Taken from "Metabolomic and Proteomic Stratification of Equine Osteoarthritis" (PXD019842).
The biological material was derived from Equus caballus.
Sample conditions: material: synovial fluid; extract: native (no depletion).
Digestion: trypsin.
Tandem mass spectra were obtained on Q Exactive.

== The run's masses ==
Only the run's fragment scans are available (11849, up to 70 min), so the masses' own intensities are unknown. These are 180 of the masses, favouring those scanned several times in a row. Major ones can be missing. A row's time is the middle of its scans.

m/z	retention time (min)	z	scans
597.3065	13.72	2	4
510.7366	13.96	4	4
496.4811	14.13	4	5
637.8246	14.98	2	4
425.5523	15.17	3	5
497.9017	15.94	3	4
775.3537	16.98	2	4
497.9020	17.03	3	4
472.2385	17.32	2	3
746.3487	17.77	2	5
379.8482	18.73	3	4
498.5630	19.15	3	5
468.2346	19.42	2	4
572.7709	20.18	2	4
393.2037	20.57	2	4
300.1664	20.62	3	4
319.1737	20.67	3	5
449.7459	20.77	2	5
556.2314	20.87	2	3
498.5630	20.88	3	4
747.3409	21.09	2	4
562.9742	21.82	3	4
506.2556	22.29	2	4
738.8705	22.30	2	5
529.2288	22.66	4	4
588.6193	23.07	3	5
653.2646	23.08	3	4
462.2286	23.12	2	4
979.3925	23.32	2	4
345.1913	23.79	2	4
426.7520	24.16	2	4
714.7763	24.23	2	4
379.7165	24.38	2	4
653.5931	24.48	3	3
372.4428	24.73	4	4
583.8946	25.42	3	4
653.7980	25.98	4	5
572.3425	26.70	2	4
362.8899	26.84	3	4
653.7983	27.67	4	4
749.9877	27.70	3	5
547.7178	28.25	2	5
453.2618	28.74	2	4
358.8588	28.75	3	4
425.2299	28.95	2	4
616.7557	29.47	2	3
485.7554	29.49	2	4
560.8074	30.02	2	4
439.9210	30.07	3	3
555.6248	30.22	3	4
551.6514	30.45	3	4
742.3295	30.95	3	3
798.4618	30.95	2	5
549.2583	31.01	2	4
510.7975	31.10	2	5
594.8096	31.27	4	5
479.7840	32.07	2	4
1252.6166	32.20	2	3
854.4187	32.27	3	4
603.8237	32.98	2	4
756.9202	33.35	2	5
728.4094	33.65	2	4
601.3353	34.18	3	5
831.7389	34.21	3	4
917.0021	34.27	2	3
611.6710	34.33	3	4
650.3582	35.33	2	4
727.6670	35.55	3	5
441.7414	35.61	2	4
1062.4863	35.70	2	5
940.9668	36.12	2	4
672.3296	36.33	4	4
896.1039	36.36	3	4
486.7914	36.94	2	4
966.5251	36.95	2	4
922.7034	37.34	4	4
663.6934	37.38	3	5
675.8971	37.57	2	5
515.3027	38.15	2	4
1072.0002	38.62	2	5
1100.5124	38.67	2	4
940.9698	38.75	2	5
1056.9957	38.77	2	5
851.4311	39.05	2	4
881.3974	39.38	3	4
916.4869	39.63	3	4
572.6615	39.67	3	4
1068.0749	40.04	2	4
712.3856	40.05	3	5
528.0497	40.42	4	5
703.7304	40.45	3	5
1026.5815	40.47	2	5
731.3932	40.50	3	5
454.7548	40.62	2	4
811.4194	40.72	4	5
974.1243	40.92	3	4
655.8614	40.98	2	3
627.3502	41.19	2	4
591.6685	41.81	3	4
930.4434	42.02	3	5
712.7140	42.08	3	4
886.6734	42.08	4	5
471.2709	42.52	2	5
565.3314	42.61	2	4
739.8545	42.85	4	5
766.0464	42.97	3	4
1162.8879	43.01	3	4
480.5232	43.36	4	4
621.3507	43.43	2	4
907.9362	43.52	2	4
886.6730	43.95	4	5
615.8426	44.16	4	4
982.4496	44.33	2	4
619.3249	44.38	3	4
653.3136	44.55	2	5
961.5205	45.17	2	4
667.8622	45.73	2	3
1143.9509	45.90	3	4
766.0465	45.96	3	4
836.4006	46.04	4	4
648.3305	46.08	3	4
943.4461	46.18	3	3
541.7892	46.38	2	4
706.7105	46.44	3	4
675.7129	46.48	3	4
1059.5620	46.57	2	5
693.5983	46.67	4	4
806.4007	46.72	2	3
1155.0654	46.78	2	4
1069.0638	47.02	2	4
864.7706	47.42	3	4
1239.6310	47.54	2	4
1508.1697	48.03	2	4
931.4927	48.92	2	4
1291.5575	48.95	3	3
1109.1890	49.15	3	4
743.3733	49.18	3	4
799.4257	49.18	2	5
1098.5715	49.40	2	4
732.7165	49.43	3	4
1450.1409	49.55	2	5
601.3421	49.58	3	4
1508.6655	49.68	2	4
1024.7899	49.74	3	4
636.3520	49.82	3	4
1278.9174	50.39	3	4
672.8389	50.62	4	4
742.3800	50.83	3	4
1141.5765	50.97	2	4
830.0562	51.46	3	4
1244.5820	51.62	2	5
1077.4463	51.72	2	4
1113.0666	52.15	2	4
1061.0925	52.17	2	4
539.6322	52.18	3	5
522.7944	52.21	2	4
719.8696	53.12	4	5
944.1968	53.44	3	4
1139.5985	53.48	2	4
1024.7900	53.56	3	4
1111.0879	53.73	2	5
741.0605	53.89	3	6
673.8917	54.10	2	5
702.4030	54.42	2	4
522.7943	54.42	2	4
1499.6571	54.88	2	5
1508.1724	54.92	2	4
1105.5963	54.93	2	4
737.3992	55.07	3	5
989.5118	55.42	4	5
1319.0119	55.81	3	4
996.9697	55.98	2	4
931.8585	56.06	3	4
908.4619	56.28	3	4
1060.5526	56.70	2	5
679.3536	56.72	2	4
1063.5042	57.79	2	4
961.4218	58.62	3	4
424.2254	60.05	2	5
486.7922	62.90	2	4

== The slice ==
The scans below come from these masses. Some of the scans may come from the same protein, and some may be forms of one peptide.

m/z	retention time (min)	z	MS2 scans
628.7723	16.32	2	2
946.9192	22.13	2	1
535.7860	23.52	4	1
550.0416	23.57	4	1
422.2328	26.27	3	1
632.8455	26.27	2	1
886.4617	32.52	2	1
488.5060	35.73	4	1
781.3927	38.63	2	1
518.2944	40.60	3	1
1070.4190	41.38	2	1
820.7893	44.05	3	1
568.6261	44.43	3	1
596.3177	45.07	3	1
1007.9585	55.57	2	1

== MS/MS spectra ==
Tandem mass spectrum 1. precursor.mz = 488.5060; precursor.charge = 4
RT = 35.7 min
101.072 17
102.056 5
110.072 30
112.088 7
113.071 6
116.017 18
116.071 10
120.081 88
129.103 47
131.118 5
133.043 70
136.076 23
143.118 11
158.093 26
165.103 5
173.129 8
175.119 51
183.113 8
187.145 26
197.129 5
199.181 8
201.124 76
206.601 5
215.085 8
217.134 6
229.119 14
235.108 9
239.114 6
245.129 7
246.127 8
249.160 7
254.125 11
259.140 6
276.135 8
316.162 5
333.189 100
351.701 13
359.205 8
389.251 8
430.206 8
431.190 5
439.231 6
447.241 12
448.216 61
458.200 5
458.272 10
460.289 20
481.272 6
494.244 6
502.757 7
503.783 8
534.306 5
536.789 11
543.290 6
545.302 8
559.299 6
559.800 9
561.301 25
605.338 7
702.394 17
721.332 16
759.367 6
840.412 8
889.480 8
Sequences that fit:
- N(+0.98)LKKEDFQLLC(+57.02)LDGTR	fairly confident, 95%
Source protein: Transferrin (TF, F6PKE1)
Peak assignments: 333.19 [y3], 120.08 [immonium F], 201.12 [a2], 133.04 [immonium C(cam)], 448.22 [y4], 175.12 [y1], 158.09 [y1-NH3], 561.30 [y5], 101.07 [immonium Q], 721.33 [y6], 229.12 [b2], 276.14 [int(FQ)], 430.21 [y4-H2O], 112.09 [immonium R-NH3], 502.76 [b8++], 543.29 [y5-H2O], 559.30 [b9++], 259.14 [y2-NH3], 494.24 [b8-NH3++], 102.06 [immonium E], 431.19 [y4-NH3], 316.16 [y3-NH3]

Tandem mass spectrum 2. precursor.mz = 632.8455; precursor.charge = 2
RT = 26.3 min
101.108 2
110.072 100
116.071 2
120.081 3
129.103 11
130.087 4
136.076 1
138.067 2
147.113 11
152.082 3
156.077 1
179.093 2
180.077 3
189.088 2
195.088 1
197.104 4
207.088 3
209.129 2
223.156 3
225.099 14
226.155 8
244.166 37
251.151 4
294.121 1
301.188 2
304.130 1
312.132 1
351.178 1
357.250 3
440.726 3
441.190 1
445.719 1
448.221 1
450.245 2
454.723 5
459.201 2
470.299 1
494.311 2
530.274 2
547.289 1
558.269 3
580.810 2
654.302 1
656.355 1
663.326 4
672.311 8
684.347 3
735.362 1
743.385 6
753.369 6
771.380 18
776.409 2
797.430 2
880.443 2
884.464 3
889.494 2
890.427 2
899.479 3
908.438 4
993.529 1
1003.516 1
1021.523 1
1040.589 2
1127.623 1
Sequences that fit:
- HSSFVNVHLPK	confident, 99%
Source protein: Serpin family A member 1 (SERPINA1, A0A5F5PRE7)
Peak assignments: 110.07 [immonium H], 244.17 [y2], 771.38 [b7], 225.10 [b2], 129.10 [y1-H2O], 147.11 [y1], 226.16 [y2-H2O], 672.31 [b6], 743.39 [a7], 753.37 [b7-H2O], 454.72 [b8++], 251.15 [int(HL)], 197.10 [a2], 130.09 [y1-NH3], 908.44 [b8], 120.08 [immonium F], 558.27 [b5], 357.25 [y3], 223.16 [int(HL-CO)], 207.09 [b2-H2O], 880.44 [a8], 101.11 [immonium K], 450.25 [int(VNVH)], 494.31 [y4], 459.20 [b4], 1040.59 [y9], 530.27 [a5], 890.43 [b8-H2O], 351.18 [int(NVH)], 993.53 [a9], 1021.52 [b9], 445.72 [b8-H2O++], 654.30 [b6-H2O], 1127.62 [y10], 312.13 [b3], 294.12 [b3-H2O], 441.19 [b4-H2O], 448.22 [int(SFVN)], 1003.52 [b9-H2O]

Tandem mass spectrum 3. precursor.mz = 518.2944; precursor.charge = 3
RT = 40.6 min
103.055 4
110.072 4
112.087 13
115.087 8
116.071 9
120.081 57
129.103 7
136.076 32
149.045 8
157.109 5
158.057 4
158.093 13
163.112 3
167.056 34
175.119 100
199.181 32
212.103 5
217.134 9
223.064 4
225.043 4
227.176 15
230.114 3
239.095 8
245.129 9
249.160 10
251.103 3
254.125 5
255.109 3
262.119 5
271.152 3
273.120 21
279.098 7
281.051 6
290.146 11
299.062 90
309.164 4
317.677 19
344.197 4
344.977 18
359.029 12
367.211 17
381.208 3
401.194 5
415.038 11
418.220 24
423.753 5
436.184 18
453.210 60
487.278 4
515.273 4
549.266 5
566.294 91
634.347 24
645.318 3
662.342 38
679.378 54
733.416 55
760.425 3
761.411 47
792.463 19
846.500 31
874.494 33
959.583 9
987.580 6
Sequences that fit:
- FNRPFVLIIYDR	confident, 99%
Source protein: Serpin family A member 1 (SERPINA1, A0A5F5PRE7)
Peak assignments: 175.12 [y1], 566.29 [y4], 453.21 [y3], 120.08 [immonium F], 733.42 [a6], 679.38 [y5], 761.41 [b6], 662.34 [b5], 874.49 [b7], 199.18 [int(LI-CO)], 136.08 [immonium Y], 846.50 [a7], 634.35 [a5], 418.22 [b3], 273.12 [y2-NH3], 792.46 [y6], 436.18 [y3-NH3], 227.18 [int(LI)], 158.09 [y1-NH3], 112.09 [immonium R-NH3], 290.15 [y2], 217.13 [int(PF-CO)], 245.13 [int(PF)], 959.58 [a8], 279.10 [int(YD)], 987.58 [b8], 262.12 [b2], 157.11 [y1-H2O], 549.27 [y4-NH3], 401.19 [b3-NH3], 487.28 [a4], 515.27 [b4], 344.20 [int(PFV)], 251.10 [int(YD-CO)], 645.32 [b5-NH3], 381.21 [b6++], 271.15 [int(NR)]

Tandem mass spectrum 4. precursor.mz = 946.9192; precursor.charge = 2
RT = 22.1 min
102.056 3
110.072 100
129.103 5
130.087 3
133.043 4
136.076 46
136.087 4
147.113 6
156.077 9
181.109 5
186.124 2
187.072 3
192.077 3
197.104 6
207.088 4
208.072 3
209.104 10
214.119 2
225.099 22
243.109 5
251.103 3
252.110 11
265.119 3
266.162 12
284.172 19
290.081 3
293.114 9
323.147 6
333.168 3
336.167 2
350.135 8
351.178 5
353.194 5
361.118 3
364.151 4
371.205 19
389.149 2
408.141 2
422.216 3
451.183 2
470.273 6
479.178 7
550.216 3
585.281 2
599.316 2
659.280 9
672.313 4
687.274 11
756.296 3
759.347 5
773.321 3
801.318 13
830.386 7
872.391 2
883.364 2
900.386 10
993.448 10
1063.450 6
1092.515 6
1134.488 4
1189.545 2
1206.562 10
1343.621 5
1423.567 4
Sequences that fit:
- ADYEAHNVYAC(+57.02)EVSHK	confident, 99%
Source protein: Ig-like domain-containing protein (A0A3Q2LJM7)
Peak assignments: 110.07 [immonium H], 136.08 [immonium Y], 225.10 [int(SH)], 371.21 [y3], 284.17 [y2], 801.32 [b7], 266.16 [y2-H2O], 252.11 [int(HN)], 687.27 [b6], 993.45 [y8], 900.39 [b8], 209.10 [int(AH)], 1206.56 [y10], 293.11 [int(YE)], 659.28 [a6], 350.14 [b3], 830.39 [y7], 479.18 [b4], 323.15 [int(AHN)], 197.10 [int(SH-CO)], 147.11 [y1], 470.27 [y4], 1092.52 [y9], 1063.45 [b9], 759.35 [y6], 1343.62 [y11], 129.10 [y1-H2O], 351.18 [int(HNV)], 181.11 [int(AH-CO)], 353.19 [y3-H2O], 207.09 [int(SH-H2O)], 1134.49 [b10], 133.04 [immonium C(cam)], 672.31 [y11++], 1423.57 [b12], 364.15 [int(YEA)], 290.08 [int(C(+57.02)E)], 550.22 [b5], 422.22 [int(AHNV)], 130.09 [y1-NH3], 773.32 [a7], 265.12 [int(YE-CO)], 187.07 [b2], 102.06 [immonium E], 361.12 [int(AC(+57.02)E)], 599.32 [y5], 451.18 [a4], 214.12 [int(NV)], 389.15 [int(C(+57.02)EV)], 408.14 [int(DYE)], 186.12 [int(NV-CO)], 872.39 [a8], 883.36 [b8-NH3]

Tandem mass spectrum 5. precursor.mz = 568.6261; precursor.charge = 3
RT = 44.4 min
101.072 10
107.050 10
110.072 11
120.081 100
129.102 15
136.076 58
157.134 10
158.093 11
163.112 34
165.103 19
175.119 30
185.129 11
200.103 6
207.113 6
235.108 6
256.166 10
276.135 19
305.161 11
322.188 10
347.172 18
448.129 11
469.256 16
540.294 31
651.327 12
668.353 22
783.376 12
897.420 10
Sequences that fit:
- FQAIAYLNDQAFFR	confident, 99%
Source protein: Zinc-alpha-2-glycoprotein (AZGP1, A0A3Q2I8Y6)
Peak assignments: 120.08 [immonium F], 136.08 [immonium Y], 540.29 [y4], 175.12 [y1], 668.35 [y5], 276.14 [b2], 347.17 [b3], 469.26 [y3], 651.33 [y5-NH3], 783.38 [y6], 185.13 [int(AI)], 305.16 [y2-NH3], 158.09 [y1-NH3], 256.17 [int(AIA)], 101.07 [immonium Q], 897.42 [y7], 322.19 [y2], 157.13 [int(AI-CO)], 200.10 [int(QA)], 207.11 [int(AY-CO)], 235.11 [int(AY)]

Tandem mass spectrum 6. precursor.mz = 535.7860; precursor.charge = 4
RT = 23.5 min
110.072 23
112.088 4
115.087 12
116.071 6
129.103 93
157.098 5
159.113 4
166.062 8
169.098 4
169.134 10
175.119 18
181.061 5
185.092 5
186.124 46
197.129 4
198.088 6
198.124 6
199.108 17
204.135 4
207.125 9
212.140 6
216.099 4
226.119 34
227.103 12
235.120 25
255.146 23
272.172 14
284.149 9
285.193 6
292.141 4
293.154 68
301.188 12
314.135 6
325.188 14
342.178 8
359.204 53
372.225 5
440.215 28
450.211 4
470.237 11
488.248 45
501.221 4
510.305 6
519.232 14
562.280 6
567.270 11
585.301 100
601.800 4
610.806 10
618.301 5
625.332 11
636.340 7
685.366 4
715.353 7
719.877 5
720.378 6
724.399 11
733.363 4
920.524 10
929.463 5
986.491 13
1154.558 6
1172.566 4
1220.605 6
Sequences that fit:
- VGKPQVDPVPHGTGSVPESPR	confident, 99%
Source protein: Fibrinogen alpha chain (FGA, A0A3Q2HTG2)
Peak assignments: 585.30 [y5], 129.10 [a2], 293.15 [y5++], 359.20 [y3], 186.12 [int(GK)], 488.25 [y4], 226.12 [int(PQ)], 440.22 [int(PQVD)], 235.12 [int(PH)], 110.07 [immonium H], 255.15 [y2-NH3], 175.12 [y1], 199.11 [int(PE-CO)], 272.17 [y2], 325.19 [int(PQV)], 986.49 [y10], 227.10 [int(PE)], 470.24 [y4-H2O], 724.40 [b7], 920.52 [b9], 610.81 [y12++], 169.13 [int(PV-CO)], 207.13 [int(PH-CO)], 284.15 [y5-H2O++], 342.18 [y3-NH3], 636.34 [int(PQVDPV)], 285.19 [b3], 720.38 [b15-H2O++ isotope], 1220.61 [y12], 562.28 [y11++], 510.31 [b5], 198.09 [int(GTG-H2O)], 198.12 [int(PQ-CO)], 314.14 [int(PES)], 719.88 [b15-H2O++], 157.10 [b2], 185.09 [int(SP)], 929.46 [y9], 197.13 [int(PV)], 685.37 [b14++], 292.14 [int(PHG)], 112.09 [immonium R-NH3], 450.21 [int(PHGTG)], 601.80 [y12-H2O++], 216.10 [int(GTG)]

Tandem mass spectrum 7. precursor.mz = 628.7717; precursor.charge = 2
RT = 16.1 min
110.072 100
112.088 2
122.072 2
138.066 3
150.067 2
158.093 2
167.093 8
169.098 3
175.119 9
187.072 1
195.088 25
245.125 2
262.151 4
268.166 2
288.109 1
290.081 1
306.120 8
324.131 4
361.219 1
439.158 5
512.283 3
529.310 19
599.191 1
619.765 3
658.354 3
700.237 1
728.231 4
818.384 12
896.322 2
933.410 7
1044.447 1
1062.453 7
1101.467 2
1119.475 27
Sequences that fit:
- HGEDC(+57.02)EPAVSR	confident, 99%
Source protein: Histidine-rich glycoprotein (hrg, A0A915VF08)
Peak assignments: 110.07 [immonium H], 1119.48 [y10], 195.09 [b2], 529.31 [y5], 818.38 [y7], 175.12 [y1], 306.12 [b3-H2O], 167.09 [a2], 933.41 [y8], 1062.45 [y9], 439.16 [b4], 728.23 [b6], 324.13 [b3], 262.15 [y2], 169.10 [int(PA)], 619.77 [parent-H2O++], 512.28 [y5-NH3], 658.35 [y6], 245.13 [y2-NH3], 268.17 [int(PAV)], 896.32 [b8], 158.09 [y1-NH3], 112.09 [immonium R-NH3], 1101.47 [y10-H2O], 599.19 [b5], 700.24 [a6], 361.22 [y3], 290.08 [int(C(+57.02)E)], 187.07 [int(GE)], 1044.45 [y9-H2O]

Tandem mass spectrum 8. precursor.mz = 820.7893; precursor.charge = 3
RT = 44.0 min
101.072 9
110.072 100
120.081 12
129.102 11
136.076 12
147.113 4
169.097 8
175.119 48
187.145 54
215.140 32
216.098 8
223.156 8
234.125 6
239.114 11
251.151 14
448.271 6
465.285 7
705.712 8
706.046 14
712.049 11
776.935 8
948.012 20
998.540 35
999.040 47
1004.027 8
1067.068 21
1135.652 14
Sequences that fit:
- TLLHTNVEFNRPFVLIIYDR	fairly confident, 90%
Source protein: a variant or close relative of Serpin family A member 1 (SERPINA1, A0A5F5PRE7)
Peak assignments: 110.07 [immonium H], 187.15 [a2], 175.12 [y1], 999.04 [y16++ isotope], 998.54 [y16++], 215.14 [b2], 1067.07 [y17++], 948.01 [y15++], 251.15 [int(LH)], 1135.65 [y9], 136.08 [immonium Y], 120.08 [immonium F], 239.11 [int(HT)], 776.94 [y12++], 216.10 [int(TN)], 223.16 [int(LH-CO)], 465.29 [b4]

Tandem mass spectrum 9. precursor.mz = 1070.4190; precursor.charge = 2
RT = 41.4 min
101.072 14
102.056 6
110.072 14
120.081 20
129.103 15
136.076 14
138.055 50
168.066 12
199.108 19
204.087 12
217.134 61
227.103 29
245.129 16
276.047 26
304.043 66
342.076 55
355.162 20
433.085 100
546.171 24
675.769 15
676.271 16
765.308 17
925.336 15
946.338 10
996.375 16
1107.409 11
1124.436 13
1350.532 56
Sequences that fit:
- C(+39.99)C(+57.02)ELPFPEQAC(+57.02)C(+57.02)AEEEK	fairly confident, 90%
Source protein: Extracellular matrix protein 1 (ECM1, F6QYS3)
Peak assignments: 433.09 [b3], 304.04 [b2], 217.13 [int(PF-CO)], 1350.53 [y11], 227.10 [int(PE)], 276.05 [a2], 546.17 [b4], 120.08 [immonium F], 355.16 [int(PEQ)], 199.11 [int(PE-CO)], 765.31 [y6], 245.13 [int(PF)], 676.27 [y11++ isotope], 996.38 [y8], 925.34 [y7], 675.77 [y11++], 129.10 [y1-H2O], 101.07 [immonium Q], 1124.44 [y9], 1107.41 [y9-NH3], 102.06 [immonium E]

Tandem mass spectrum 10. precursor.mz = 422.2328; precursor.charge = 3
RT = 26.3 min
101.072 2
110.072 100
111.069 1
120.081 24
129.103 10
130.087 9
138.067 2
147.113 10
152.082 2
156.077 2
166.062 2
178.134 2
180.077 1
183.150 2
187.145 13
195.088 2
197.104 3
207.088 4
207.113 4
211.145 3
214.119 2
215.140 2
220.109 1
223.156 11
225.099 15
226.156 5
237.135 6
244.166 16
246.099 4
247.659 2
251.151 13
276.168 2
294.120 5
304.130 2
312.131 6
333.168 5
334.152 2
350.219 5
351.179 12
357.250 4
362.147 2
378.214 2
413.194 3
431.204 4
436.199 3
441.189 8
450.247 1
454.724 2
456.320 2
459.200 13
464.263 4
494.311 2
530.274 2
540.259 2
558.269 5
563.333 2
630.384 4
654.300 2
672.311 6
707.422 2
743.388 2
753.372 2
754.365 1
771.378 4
Same neutral mass as scan 2, in a different charge state and at about the same time. Shared peaks include that scan's b5, b6, b7, b8++, y1, y2, y3 and y4.
Sequences that fit:
- HSSFVNVHLPK	confident, 99%
Source protein: Serpin family A member 1 (SERPINA1, A0A5F5PRE7)
Peak assignments: 110.07 [immonium H], 120.08 [immonium F], 244.17 [y2], 225.10 [b2], 251.15 [int(HL)], 459.20 [b4], 351.18 [int(NVH)], 223.16 [int(HL-CO)], 147.11 [y1], 129.10 [y1-H2O], 130.09 [y1-NH3], 441.19 [b4-H2O], 672.31 [b6], 237.14 [int(VH)], 312.13 [b3], 558.27 [b5], 294.12 [b3-H2O], 350.22 [int(VHL)], 226.16 [y2-H2O], 771.38 [b7], 357.25 [y3], 207.09 [b2-H2O], 464.26 [int(NVHL)], 431.20 [a4], 197.10 [a2], 211.15 [int(LP)], 247.66 [y4++], 743.39 [a7], 183.15 [int(LP-CO)], 494.31 [y4], 753.37 [b7-H2O], 707.42 [y6], 454.72 [b8++], 530.27 [a5], 540.26 [b5-H2O], 214.12 [int(VN)], 654.30 [b6-H2O], 450.25 [int(VNVH)]

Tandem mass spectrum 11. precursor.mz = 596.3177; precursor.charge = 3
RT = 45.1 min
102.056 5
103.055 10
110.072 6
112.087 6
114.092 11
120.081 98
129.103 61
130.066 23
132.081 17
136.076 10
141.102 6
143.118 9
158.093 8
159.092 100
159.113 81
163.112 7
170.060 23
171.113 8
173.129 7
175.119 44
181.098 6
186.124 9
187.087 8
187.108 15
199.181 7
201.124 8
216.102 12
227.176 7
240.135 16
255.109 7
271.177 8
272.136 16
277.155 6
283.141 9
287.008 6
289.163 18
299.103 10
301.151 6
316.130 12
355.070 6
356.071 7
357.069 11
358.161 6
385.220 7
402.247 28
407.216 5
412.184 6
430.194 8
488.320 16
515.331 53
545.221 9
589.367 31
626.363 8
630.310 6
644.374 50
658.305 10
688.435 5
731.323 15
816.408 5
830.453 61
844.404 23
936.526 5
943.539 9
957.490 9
Sequences that fit:
- SVDGKEDLIWELLNR	confident, 99%
Source protein: Transferrin (TF, F6PKE1)
Peak assignments: 159.09 [immonium W], 159.11 [a2], 830.45 [y6], 515.33 [y4], 644.37 [y5], 175.12 [y1], 402.25 [y3], 844.40 [b8], 289.16 [y2], 272.14 [y2-NH3], 731.32 [b7], 187.11 [b2], 316.13 [int(WE)], 186.12 [int(GK)], 957.49 [b9], 943.54 [y7], 158.09 [y1-NH3], 430.19 [int(DGKE)], 626.36 [y5-H2O], 227.18 [int(LI)], 385.22 [y3-NH3], 199.18 [int(LI-CO)], 112.09 [immonium R-NH3], 301.15 [int(DGK)], 358.16 [int(EDL)], 816.41 [a8], 102.06 [immonium E], 407.22 [y6-NH3++]

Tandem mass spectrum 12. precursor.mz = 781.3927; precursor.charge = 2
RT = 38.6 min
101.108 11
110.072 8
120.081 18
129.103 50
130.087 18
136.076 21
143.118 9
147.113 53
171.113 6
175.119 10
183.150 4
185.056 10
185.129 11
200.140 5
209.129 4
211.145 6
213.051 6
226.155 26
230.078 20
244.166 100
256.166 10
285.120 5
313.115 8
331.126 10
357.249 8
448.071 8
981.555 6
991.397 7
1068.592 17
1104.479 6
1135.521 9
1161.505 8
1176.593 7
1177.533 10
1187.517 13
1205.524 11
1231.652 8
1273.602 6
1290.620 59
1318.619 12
Sequences that fit: unidentified

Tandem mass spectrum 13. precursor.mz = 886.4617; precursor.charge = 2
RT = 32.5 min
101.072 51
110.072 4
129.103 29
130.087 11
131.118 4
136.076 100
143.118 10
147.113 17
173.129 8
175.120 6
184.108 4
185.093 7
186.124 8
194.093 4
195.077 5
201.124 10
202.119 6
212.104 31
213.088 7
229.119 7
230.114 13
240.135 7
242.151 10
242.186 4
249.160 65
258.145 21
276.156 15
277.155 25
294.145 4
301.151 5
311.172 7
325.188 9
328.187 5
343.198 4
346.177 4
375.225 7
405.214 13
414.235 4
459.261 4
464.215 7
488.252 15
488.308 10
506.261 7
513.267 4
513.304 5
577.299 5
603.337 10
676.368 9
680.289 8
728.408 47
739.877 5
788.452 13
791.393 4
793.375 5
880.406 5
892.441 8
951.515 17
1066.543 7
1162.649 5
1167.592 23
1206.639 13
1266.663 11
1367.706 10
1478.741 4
Sequences that fit:
- YLQTVTDYGKDLVEK	confident, 99%
Source protein: Apolipoprotein A-II (APOA2, P83704)
Peak assignments: 136.08 [immonium Y], 249.16 [a2], 101.07 [immonium Q], 212.10 [int(QT-H2O)], 129.10 [y1-H2O], 277.16 [b2], 1167.59 [y10], 258.15 [y2-H2O], 147.11 [y1], 951.52 [y8], 276.16 [y2], 488.25 [b4-H2O], 405.21 [b3], 230.11 [int(QT)], 788.45 [y7], 130.09 [y1-NH3], 1266.66 [y11], 242.15 [int(LQ)], 1367.71 [y12], 201.12 [int(TV)], 488.31 [y4], 603.34 [y5], 325.19 [int(LQT-H2O)], 186.12 [int(GK)], 173.13 [int(TV-CO)], 506.26 [b4], 229.12 [int(DL)], 375.23 [y3], 464.22 [int(DYGK)], 1066.54 [y9], 202.12 [int(QT-CO)], 739.88 [b13-H2O++], 328.19 [int(DLV)], 301.15 [int(GKD)], 343.20 [int(LQT)], 414.24 [int(GKDL)]

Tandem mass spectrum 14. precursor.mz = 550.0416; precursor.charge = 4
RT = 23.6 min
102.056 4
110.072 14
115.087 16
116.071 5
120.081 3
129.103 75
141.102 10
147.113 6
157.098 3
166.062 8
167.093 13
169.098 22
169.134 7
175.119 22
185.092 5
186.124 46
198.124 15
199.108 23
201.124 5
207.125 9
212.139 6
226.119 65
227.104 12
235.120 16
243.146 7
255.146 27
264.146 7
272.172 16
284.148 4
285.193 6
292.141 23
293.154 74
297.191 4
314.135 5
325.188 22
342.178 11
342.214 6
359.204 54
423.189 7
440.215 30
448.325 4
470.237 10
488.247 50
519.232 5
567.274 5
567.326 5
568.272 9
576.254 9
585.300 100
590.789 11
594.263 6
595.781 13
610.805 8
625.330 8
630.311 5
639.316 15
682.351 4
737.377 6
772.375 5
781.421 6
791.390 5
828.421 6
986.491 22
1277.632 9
Relative to scan 6, this peptide measures about 57.02 Da heavier. Recurring here: scan 6's y1, y2, y3, y4, y5, y5++, y10 and y12++. Moved by the same mass: that scan's b3 to 342.21, b5 to 567.33, b7 to 781.42.
Sequences that fit:
- (+57.02)-VGKPQVDPVPHGTGSVPESPR	leaning, 65%
- VGKPQVDPVPH(+57.02)GTGSVPESPR	doubtful, 10%
Source protein: Fibrinogen alpha chain (FGA, A0A3Q2HTG2), if the peptide is right
Peak assignments for the first candidate: 585.30 [y5], 129.10 [a1], 293.15 [y5++], 226.12 [int(PQ)], 359.20 [y3], 488.25 [y4], 186.12 [a2], 440.22 [int(PQVD)], 255.15 [y2-NH3], 292.14 [int(PHG)], 199.11 [int(PE-CO)], 325.19 [b3-NH3], 175.12 [y1], 986.49 [y10], 235.12 [int(PH)], 272.17 [y2], 198.12 [int(PQ-CO)], 110.07 [immonium H], 227.10 [int(PE)], 342.18 [y3-NH3], 470.24 [y4-H2O], 207.13 [int(PH-CO)], 568.27 [y5-NH3], 610.81 [y12++], 828.42 [y8], 342.21 [b3], 781.42 [b7], 314.14 [int(PES)], 567.33 [b5], 185.09 [int(SP)], 102.06 [immonium E], 284.15 [y5-H2O++], 157.10 [b1]

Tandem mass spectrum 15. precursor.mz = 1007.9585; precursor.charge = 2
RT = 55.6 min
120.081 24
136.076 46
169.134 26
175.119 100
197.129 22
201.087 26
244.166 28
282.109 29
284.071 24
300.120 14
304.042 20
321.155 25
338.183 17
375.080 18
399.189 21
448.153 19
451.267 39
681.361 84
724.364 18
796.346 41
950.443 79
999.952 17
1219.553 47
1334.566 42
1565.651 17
Sequences that fit:
- DSPVLFDFFEDTELYR, carrying a sodium ion in place of a proton (+21.982 Da) at an undetermined site	fairly confident, 90%
Source protein: Histidine-rich glycoprotein (hrg, A0A915VF08)
Peak assignments: 175.12 [y1], 681.36 [y5], 950.44 [y15++], 136.08 [immonium Y], 1334.57 [b11], 796.35 [b7], 451.27 [y3], 282.11 [b3-H2O], 169.13 [int(PV-CO)], 321.16 [y2-NH3], 120.08 [immonium F], 197.13 [int(PV)], 399.19 [b4], 338.18 [y2], 300.12 [b3]

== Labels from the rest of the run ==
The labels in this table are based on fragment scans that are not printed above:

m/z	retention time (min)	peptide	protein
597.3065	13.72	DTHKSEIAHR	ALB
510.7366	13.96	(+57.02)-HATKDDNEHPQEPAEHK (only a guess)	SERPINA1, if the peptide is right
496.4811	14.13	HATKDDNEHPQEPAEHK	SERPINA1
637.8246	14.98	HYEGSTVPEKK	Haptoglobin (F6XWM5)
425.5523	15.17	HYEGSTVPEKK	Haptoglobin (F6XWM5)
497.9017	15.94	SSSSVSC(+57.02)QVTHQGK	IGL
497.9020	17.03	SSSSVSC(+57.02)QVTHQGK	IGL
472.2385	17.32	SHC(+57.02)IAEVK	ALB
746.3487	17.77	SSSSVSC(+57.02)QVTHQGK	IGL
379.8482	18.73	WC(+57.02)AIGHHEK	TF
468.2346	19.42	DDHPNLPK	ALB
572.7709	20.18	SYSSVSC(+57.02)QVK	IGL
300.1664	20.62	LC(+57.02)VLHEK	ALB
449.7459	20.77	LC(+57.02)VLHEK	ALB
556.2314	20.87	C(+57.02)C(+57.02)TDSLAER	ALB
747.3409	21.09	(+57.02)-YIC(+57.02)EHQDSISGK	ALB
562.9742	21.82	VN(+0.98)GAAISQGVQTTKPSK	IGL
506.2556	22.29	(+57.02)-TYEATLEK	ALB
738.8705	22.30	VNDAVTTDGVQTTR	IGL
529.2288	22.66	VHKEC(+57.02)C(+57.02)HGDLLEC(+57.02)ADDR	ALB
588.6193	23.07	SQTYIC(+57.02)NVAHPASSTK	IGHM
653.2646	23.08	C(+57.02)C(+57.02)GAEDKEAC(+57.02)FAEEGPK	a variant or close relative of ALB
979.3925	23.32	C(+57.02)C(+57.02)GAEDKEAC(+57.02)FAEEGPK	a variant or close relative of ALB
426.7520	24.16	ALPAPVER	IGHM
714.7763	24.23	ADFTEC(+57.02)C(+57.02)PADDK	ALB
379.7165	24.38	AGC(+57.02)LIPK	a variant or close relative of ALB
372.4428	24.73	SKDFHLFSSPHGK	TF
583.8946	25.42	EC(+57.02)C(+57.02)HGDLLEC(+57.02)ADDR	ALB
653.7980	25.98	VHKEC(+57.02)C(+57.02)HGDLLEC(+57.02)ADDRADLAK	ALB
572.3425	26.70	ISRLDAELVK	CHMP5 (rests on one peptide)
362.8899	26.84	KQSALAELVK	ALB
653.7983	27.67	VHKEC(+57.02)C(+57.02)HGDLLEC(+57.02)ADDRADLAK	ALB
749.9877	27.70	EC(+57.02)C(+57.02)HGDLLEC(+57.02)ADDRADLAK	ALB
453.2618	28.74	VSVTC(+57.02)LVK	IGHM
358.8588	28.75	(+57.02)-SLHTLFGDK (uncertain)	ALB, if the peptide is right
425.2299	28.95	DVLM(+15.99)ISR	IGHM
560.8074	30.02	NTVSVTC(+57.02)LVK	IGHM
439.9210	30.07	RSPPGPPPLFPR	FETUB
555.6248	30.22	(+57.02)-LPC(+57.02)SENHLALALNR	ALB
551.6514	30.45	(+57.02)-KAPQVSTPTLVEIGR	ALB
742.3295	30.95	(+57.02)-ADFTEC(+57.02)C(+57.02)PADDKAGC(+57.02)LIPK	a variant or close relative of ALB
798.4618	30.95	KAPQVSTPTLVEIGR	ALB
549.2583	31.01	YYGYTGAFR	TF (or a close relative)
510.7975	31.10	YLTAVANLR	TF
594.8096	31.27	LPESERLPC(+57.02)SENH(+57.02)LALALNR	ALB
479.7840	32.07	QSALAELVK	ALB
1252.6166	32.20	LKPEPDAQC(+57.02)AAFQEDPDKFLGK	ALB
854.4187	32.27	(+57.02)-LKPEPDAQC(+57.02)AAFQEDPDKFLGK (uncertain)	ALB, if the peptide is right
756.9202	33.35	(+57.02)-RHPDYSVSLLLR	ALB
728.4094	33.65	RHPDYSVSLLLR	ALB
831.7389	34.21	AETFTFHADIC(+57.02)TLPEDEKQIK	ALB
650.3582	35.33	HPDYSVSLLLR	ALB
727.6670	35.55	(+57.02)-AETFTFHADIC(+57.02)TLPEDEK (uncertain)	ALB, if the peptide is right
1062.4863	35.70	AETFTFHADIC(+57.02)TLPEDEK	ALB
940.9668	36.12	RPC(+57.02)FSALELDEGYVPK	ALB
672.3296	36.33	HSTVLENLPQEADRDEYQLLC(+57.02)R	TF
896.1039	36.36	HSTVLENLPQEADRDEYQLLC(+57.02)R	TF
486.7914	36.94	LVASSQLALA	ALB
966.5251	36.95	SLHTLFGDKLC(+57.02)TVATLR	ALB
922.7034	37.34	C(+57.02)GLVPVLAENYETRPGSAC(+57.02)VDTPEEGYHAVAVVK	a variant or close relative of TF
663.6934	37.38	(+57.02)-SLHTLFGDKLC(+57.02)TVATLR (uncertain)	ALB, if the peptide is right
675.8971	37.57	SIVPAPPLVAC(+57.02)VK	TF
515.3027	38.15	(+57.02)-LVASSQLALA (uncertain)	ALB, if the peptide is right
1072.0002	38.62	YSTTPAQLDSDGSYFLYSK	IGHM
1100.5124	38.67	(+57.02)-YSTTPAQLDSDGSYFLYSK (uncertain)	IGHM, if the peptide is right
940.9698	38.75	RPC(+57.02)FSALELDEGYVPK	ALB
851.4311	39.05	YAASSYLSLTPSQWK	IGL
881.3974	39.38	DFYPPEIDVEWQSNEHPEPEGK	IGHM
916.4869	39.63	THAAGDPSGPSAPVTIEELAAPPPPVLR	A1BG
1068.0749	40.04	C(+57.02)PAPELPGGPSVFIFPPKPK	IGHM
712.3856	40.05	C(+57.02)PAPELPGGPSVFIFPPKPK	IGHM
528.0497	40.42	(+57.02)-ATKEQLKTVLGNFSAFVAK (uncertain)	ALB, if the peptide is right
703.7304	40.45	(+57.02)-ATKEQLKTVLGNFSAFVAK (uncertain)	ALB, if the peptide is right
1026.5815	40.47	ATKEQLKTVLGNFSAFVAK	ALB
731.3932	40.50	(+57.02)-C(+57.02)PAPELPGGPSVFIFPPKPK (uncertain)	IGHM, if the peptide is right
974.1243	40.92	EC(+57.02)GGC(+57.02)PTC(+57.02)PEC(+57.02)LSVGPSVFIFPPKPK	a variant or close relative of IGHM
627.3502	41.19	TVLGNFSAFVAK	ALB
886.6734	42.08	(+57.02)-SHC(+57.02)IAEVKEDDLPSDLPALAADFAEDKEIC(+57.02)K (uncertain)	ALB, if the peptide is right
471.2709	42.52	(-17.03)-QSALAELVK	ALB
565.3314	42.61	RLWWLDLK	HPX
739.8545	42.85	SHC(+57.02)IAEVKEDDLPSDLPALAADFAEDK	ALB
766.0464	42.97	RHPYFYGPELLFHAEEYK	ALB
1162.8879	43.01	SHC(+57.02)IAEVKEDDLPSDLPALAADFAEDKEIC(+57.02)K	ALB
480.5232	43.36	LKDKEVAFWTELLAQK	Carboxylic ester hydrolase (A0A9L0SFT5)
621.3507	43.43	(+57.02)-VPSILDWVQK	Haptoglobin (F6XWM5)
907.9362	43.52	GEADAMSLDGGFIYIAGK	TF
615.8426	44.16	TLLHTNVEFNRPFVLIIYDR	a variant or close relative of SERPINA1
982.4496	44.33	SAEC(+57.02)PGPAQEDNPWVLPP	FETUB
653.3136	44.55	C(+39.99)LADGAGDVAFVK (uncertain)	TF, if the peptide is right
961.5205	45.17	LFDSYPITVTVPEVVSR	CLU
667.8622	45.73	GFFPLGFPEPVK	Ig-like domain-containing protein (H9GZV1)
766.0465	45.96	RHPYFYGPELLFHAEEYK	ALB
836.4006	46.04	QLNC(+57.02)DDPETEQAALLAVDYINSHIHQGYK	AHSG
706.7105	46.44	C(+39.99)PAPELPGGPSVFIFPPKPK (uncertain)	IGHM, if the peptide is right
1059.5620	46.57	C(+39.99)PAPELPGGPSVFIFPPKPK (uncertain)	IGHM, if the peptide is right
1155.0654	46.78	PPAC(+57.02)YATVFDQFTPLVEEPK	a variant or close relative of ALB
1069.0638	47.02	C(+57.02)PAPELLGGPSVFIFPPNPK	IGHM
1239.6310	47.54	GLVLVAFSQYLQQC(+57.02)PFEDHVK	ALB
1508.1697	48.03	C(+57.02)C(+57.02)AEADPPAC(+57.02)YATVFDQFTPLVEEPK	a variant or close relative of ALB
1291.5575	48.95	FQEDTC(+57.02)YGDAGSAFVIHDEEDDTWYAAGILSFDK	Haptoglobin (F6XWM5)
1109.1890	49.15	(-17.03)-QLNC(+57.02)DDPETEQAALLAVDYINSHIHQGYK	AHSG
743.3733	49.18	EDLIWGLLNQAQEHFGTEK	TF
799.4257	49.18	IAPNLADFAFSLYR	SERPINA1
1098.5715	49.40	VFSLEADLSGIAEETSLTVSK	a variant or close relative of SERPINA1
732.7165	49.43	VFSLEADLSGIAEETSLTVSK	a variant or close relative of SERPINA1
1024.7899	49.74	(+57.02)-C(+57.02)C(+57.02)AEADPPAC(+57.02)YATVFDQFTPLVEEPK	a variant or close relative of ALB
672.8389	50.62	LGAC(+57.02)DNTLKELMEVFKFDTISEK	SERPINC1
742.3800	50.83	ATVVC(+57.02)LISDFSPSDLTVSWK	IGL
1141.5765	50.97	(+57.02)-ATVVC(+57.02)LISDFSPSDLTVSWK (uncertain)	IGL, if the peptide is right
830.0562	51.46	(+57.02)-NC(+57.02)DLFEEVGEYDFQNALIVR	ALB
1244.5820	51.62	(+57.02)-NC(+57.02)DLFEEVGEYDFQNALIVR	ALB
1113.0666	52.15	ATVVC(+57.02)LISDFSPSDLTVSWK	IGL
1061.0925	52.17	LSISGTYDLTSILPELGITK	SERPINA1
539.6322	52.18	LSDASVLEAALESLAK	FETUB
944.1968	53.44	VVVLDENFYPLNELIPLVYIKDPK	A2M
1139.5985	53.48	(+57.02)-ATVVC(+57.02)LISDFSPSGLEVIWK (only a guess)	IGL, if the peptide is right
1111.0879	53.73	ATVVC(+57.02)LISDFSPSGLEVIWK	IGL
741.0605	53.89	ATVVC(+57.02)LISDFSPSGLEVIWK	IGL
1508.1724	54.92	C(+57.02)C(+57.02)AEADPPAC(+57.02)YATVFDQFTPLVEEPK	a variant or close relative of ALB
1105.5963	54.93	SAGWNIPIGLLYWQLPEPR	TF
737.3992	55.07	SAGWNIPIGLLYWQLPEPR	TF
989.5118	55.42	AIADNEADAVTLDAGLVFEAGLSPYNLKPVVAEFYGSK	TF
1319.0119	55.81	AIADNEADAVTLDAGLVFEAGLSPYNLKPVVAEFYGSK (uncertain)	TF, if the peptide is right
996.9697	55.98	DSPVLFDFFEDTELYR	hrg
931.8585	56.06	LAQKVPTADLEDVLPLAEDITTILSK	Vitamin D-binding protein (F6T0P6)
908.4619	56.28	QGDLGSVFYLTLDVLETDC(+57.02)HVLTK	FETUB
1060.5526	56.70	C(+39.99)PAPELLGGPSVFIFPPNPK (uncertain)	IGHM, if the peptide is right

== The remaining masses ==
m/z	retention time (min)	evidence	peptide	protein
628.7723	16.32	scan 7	HGEDC(+57.02)EPAVSR	hrg
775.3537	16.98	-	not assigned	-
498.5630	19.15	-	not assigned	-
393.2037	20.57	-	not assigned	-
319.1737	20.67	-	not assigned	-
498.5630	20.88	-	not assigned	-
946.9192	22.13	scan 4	ADYEAHNVYAC(+57.02)EVSHK	Ig-like domain-containing protein (A0A3Q2LJM7)
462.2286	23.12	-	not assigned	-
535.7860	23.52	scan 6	VGKPQVDPVPHGTGSVPESPR	FGA
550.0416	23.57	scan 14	(+57.02)-VGKPQVDPVPHGTGSVPESPR (uncertain)	FGA, if the peptide is right
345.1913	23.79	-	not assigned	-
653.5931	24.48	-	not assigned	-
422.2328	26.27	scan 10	HSSFVNVHLPK	SERPINA1
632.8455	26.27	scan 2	HSSFVNVHLPK	SERPINA1
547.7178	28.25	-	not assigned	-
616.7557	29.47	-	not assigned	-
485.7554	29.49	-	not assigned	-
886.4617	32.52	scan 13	YLQTVTDYGKDLVEK	APOA2
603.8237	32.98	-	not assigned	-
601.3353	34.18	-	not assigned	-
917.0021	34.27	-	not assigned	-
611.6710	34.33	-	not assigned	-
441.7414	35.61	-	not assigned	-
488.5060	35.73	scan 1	N(+0.98)LKKEDFQLLC(+57.02)LDGTR	Transferrin (F6PKE1)
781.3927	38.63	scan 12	not assigned	-
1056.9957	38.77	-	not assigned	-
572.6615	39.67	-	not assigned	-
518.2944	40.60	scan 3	FNRPFVLIIYDR	SERPINA1
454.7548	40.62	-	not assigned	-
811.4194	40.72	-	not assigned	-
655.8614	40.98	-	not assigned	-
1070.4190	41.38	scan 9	C(+39.99)C(+57.02)ELPFPEQAC(+57.02)C(+57.02)AEEEK	ECM1
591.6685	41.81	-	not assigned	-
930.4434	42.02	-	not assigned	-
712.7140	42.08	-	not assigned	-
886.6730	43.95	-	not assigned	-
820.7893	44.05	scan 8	TLLHTNVEFNRPFVLIIYDR	a variant or close relative of SERPINA1
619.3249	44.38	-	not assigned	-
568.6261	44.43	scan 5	FQAIAYLNDQAFFR	AZGP1
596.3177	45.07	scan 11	SVDGKEDLIWELLNR	Transferrin (F6PKE1)
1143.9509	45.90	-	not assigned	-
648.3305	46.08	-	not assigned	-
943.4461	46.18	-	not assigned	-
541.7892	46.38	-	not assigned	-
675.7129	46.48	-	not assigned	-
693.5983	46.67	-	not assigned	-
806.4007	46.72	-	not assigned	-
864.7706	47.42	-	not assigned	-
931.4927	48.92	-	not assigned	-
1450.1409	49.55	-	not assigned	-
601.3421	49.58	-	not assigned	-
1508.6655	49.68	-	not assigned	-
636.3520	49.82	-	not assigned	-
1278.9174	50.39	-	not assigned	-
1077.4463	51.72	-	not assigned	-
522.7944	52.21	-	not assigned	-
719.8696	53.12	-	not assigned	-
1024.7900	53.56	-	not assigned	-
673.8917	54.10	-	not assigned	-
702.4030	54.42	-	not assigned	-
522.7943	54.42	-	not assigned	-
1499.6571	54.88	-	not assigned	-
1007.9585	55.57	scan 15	DSPVLFDFFEDTELYR and a sodium ion in place of a proton (+21.982 Da), position not fixed by the fragments	hrg
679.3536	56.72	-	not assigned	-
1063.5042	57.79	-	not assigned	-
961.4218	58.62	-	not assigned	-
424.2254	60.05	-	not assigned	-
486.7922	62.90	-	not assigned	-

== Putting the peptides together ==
- Scans 1 and 11: 2 peptides of Transferrin (TF, F6PKE1). These scans cover residues 230-244 and 531-546 of its 656 residues.
- Scans 2, 3, 8 and 10: 3 peptides of Serpin family A member 1 (SERPINA1, A0A5F5PRE7) or of its close relatives.
- Scans 7 and 15: 2 peptides of Histidine-rich glycoprotein (hrg, A0A915VF08). These scans cover residues 88-98 and 143-158 of its 509 residues.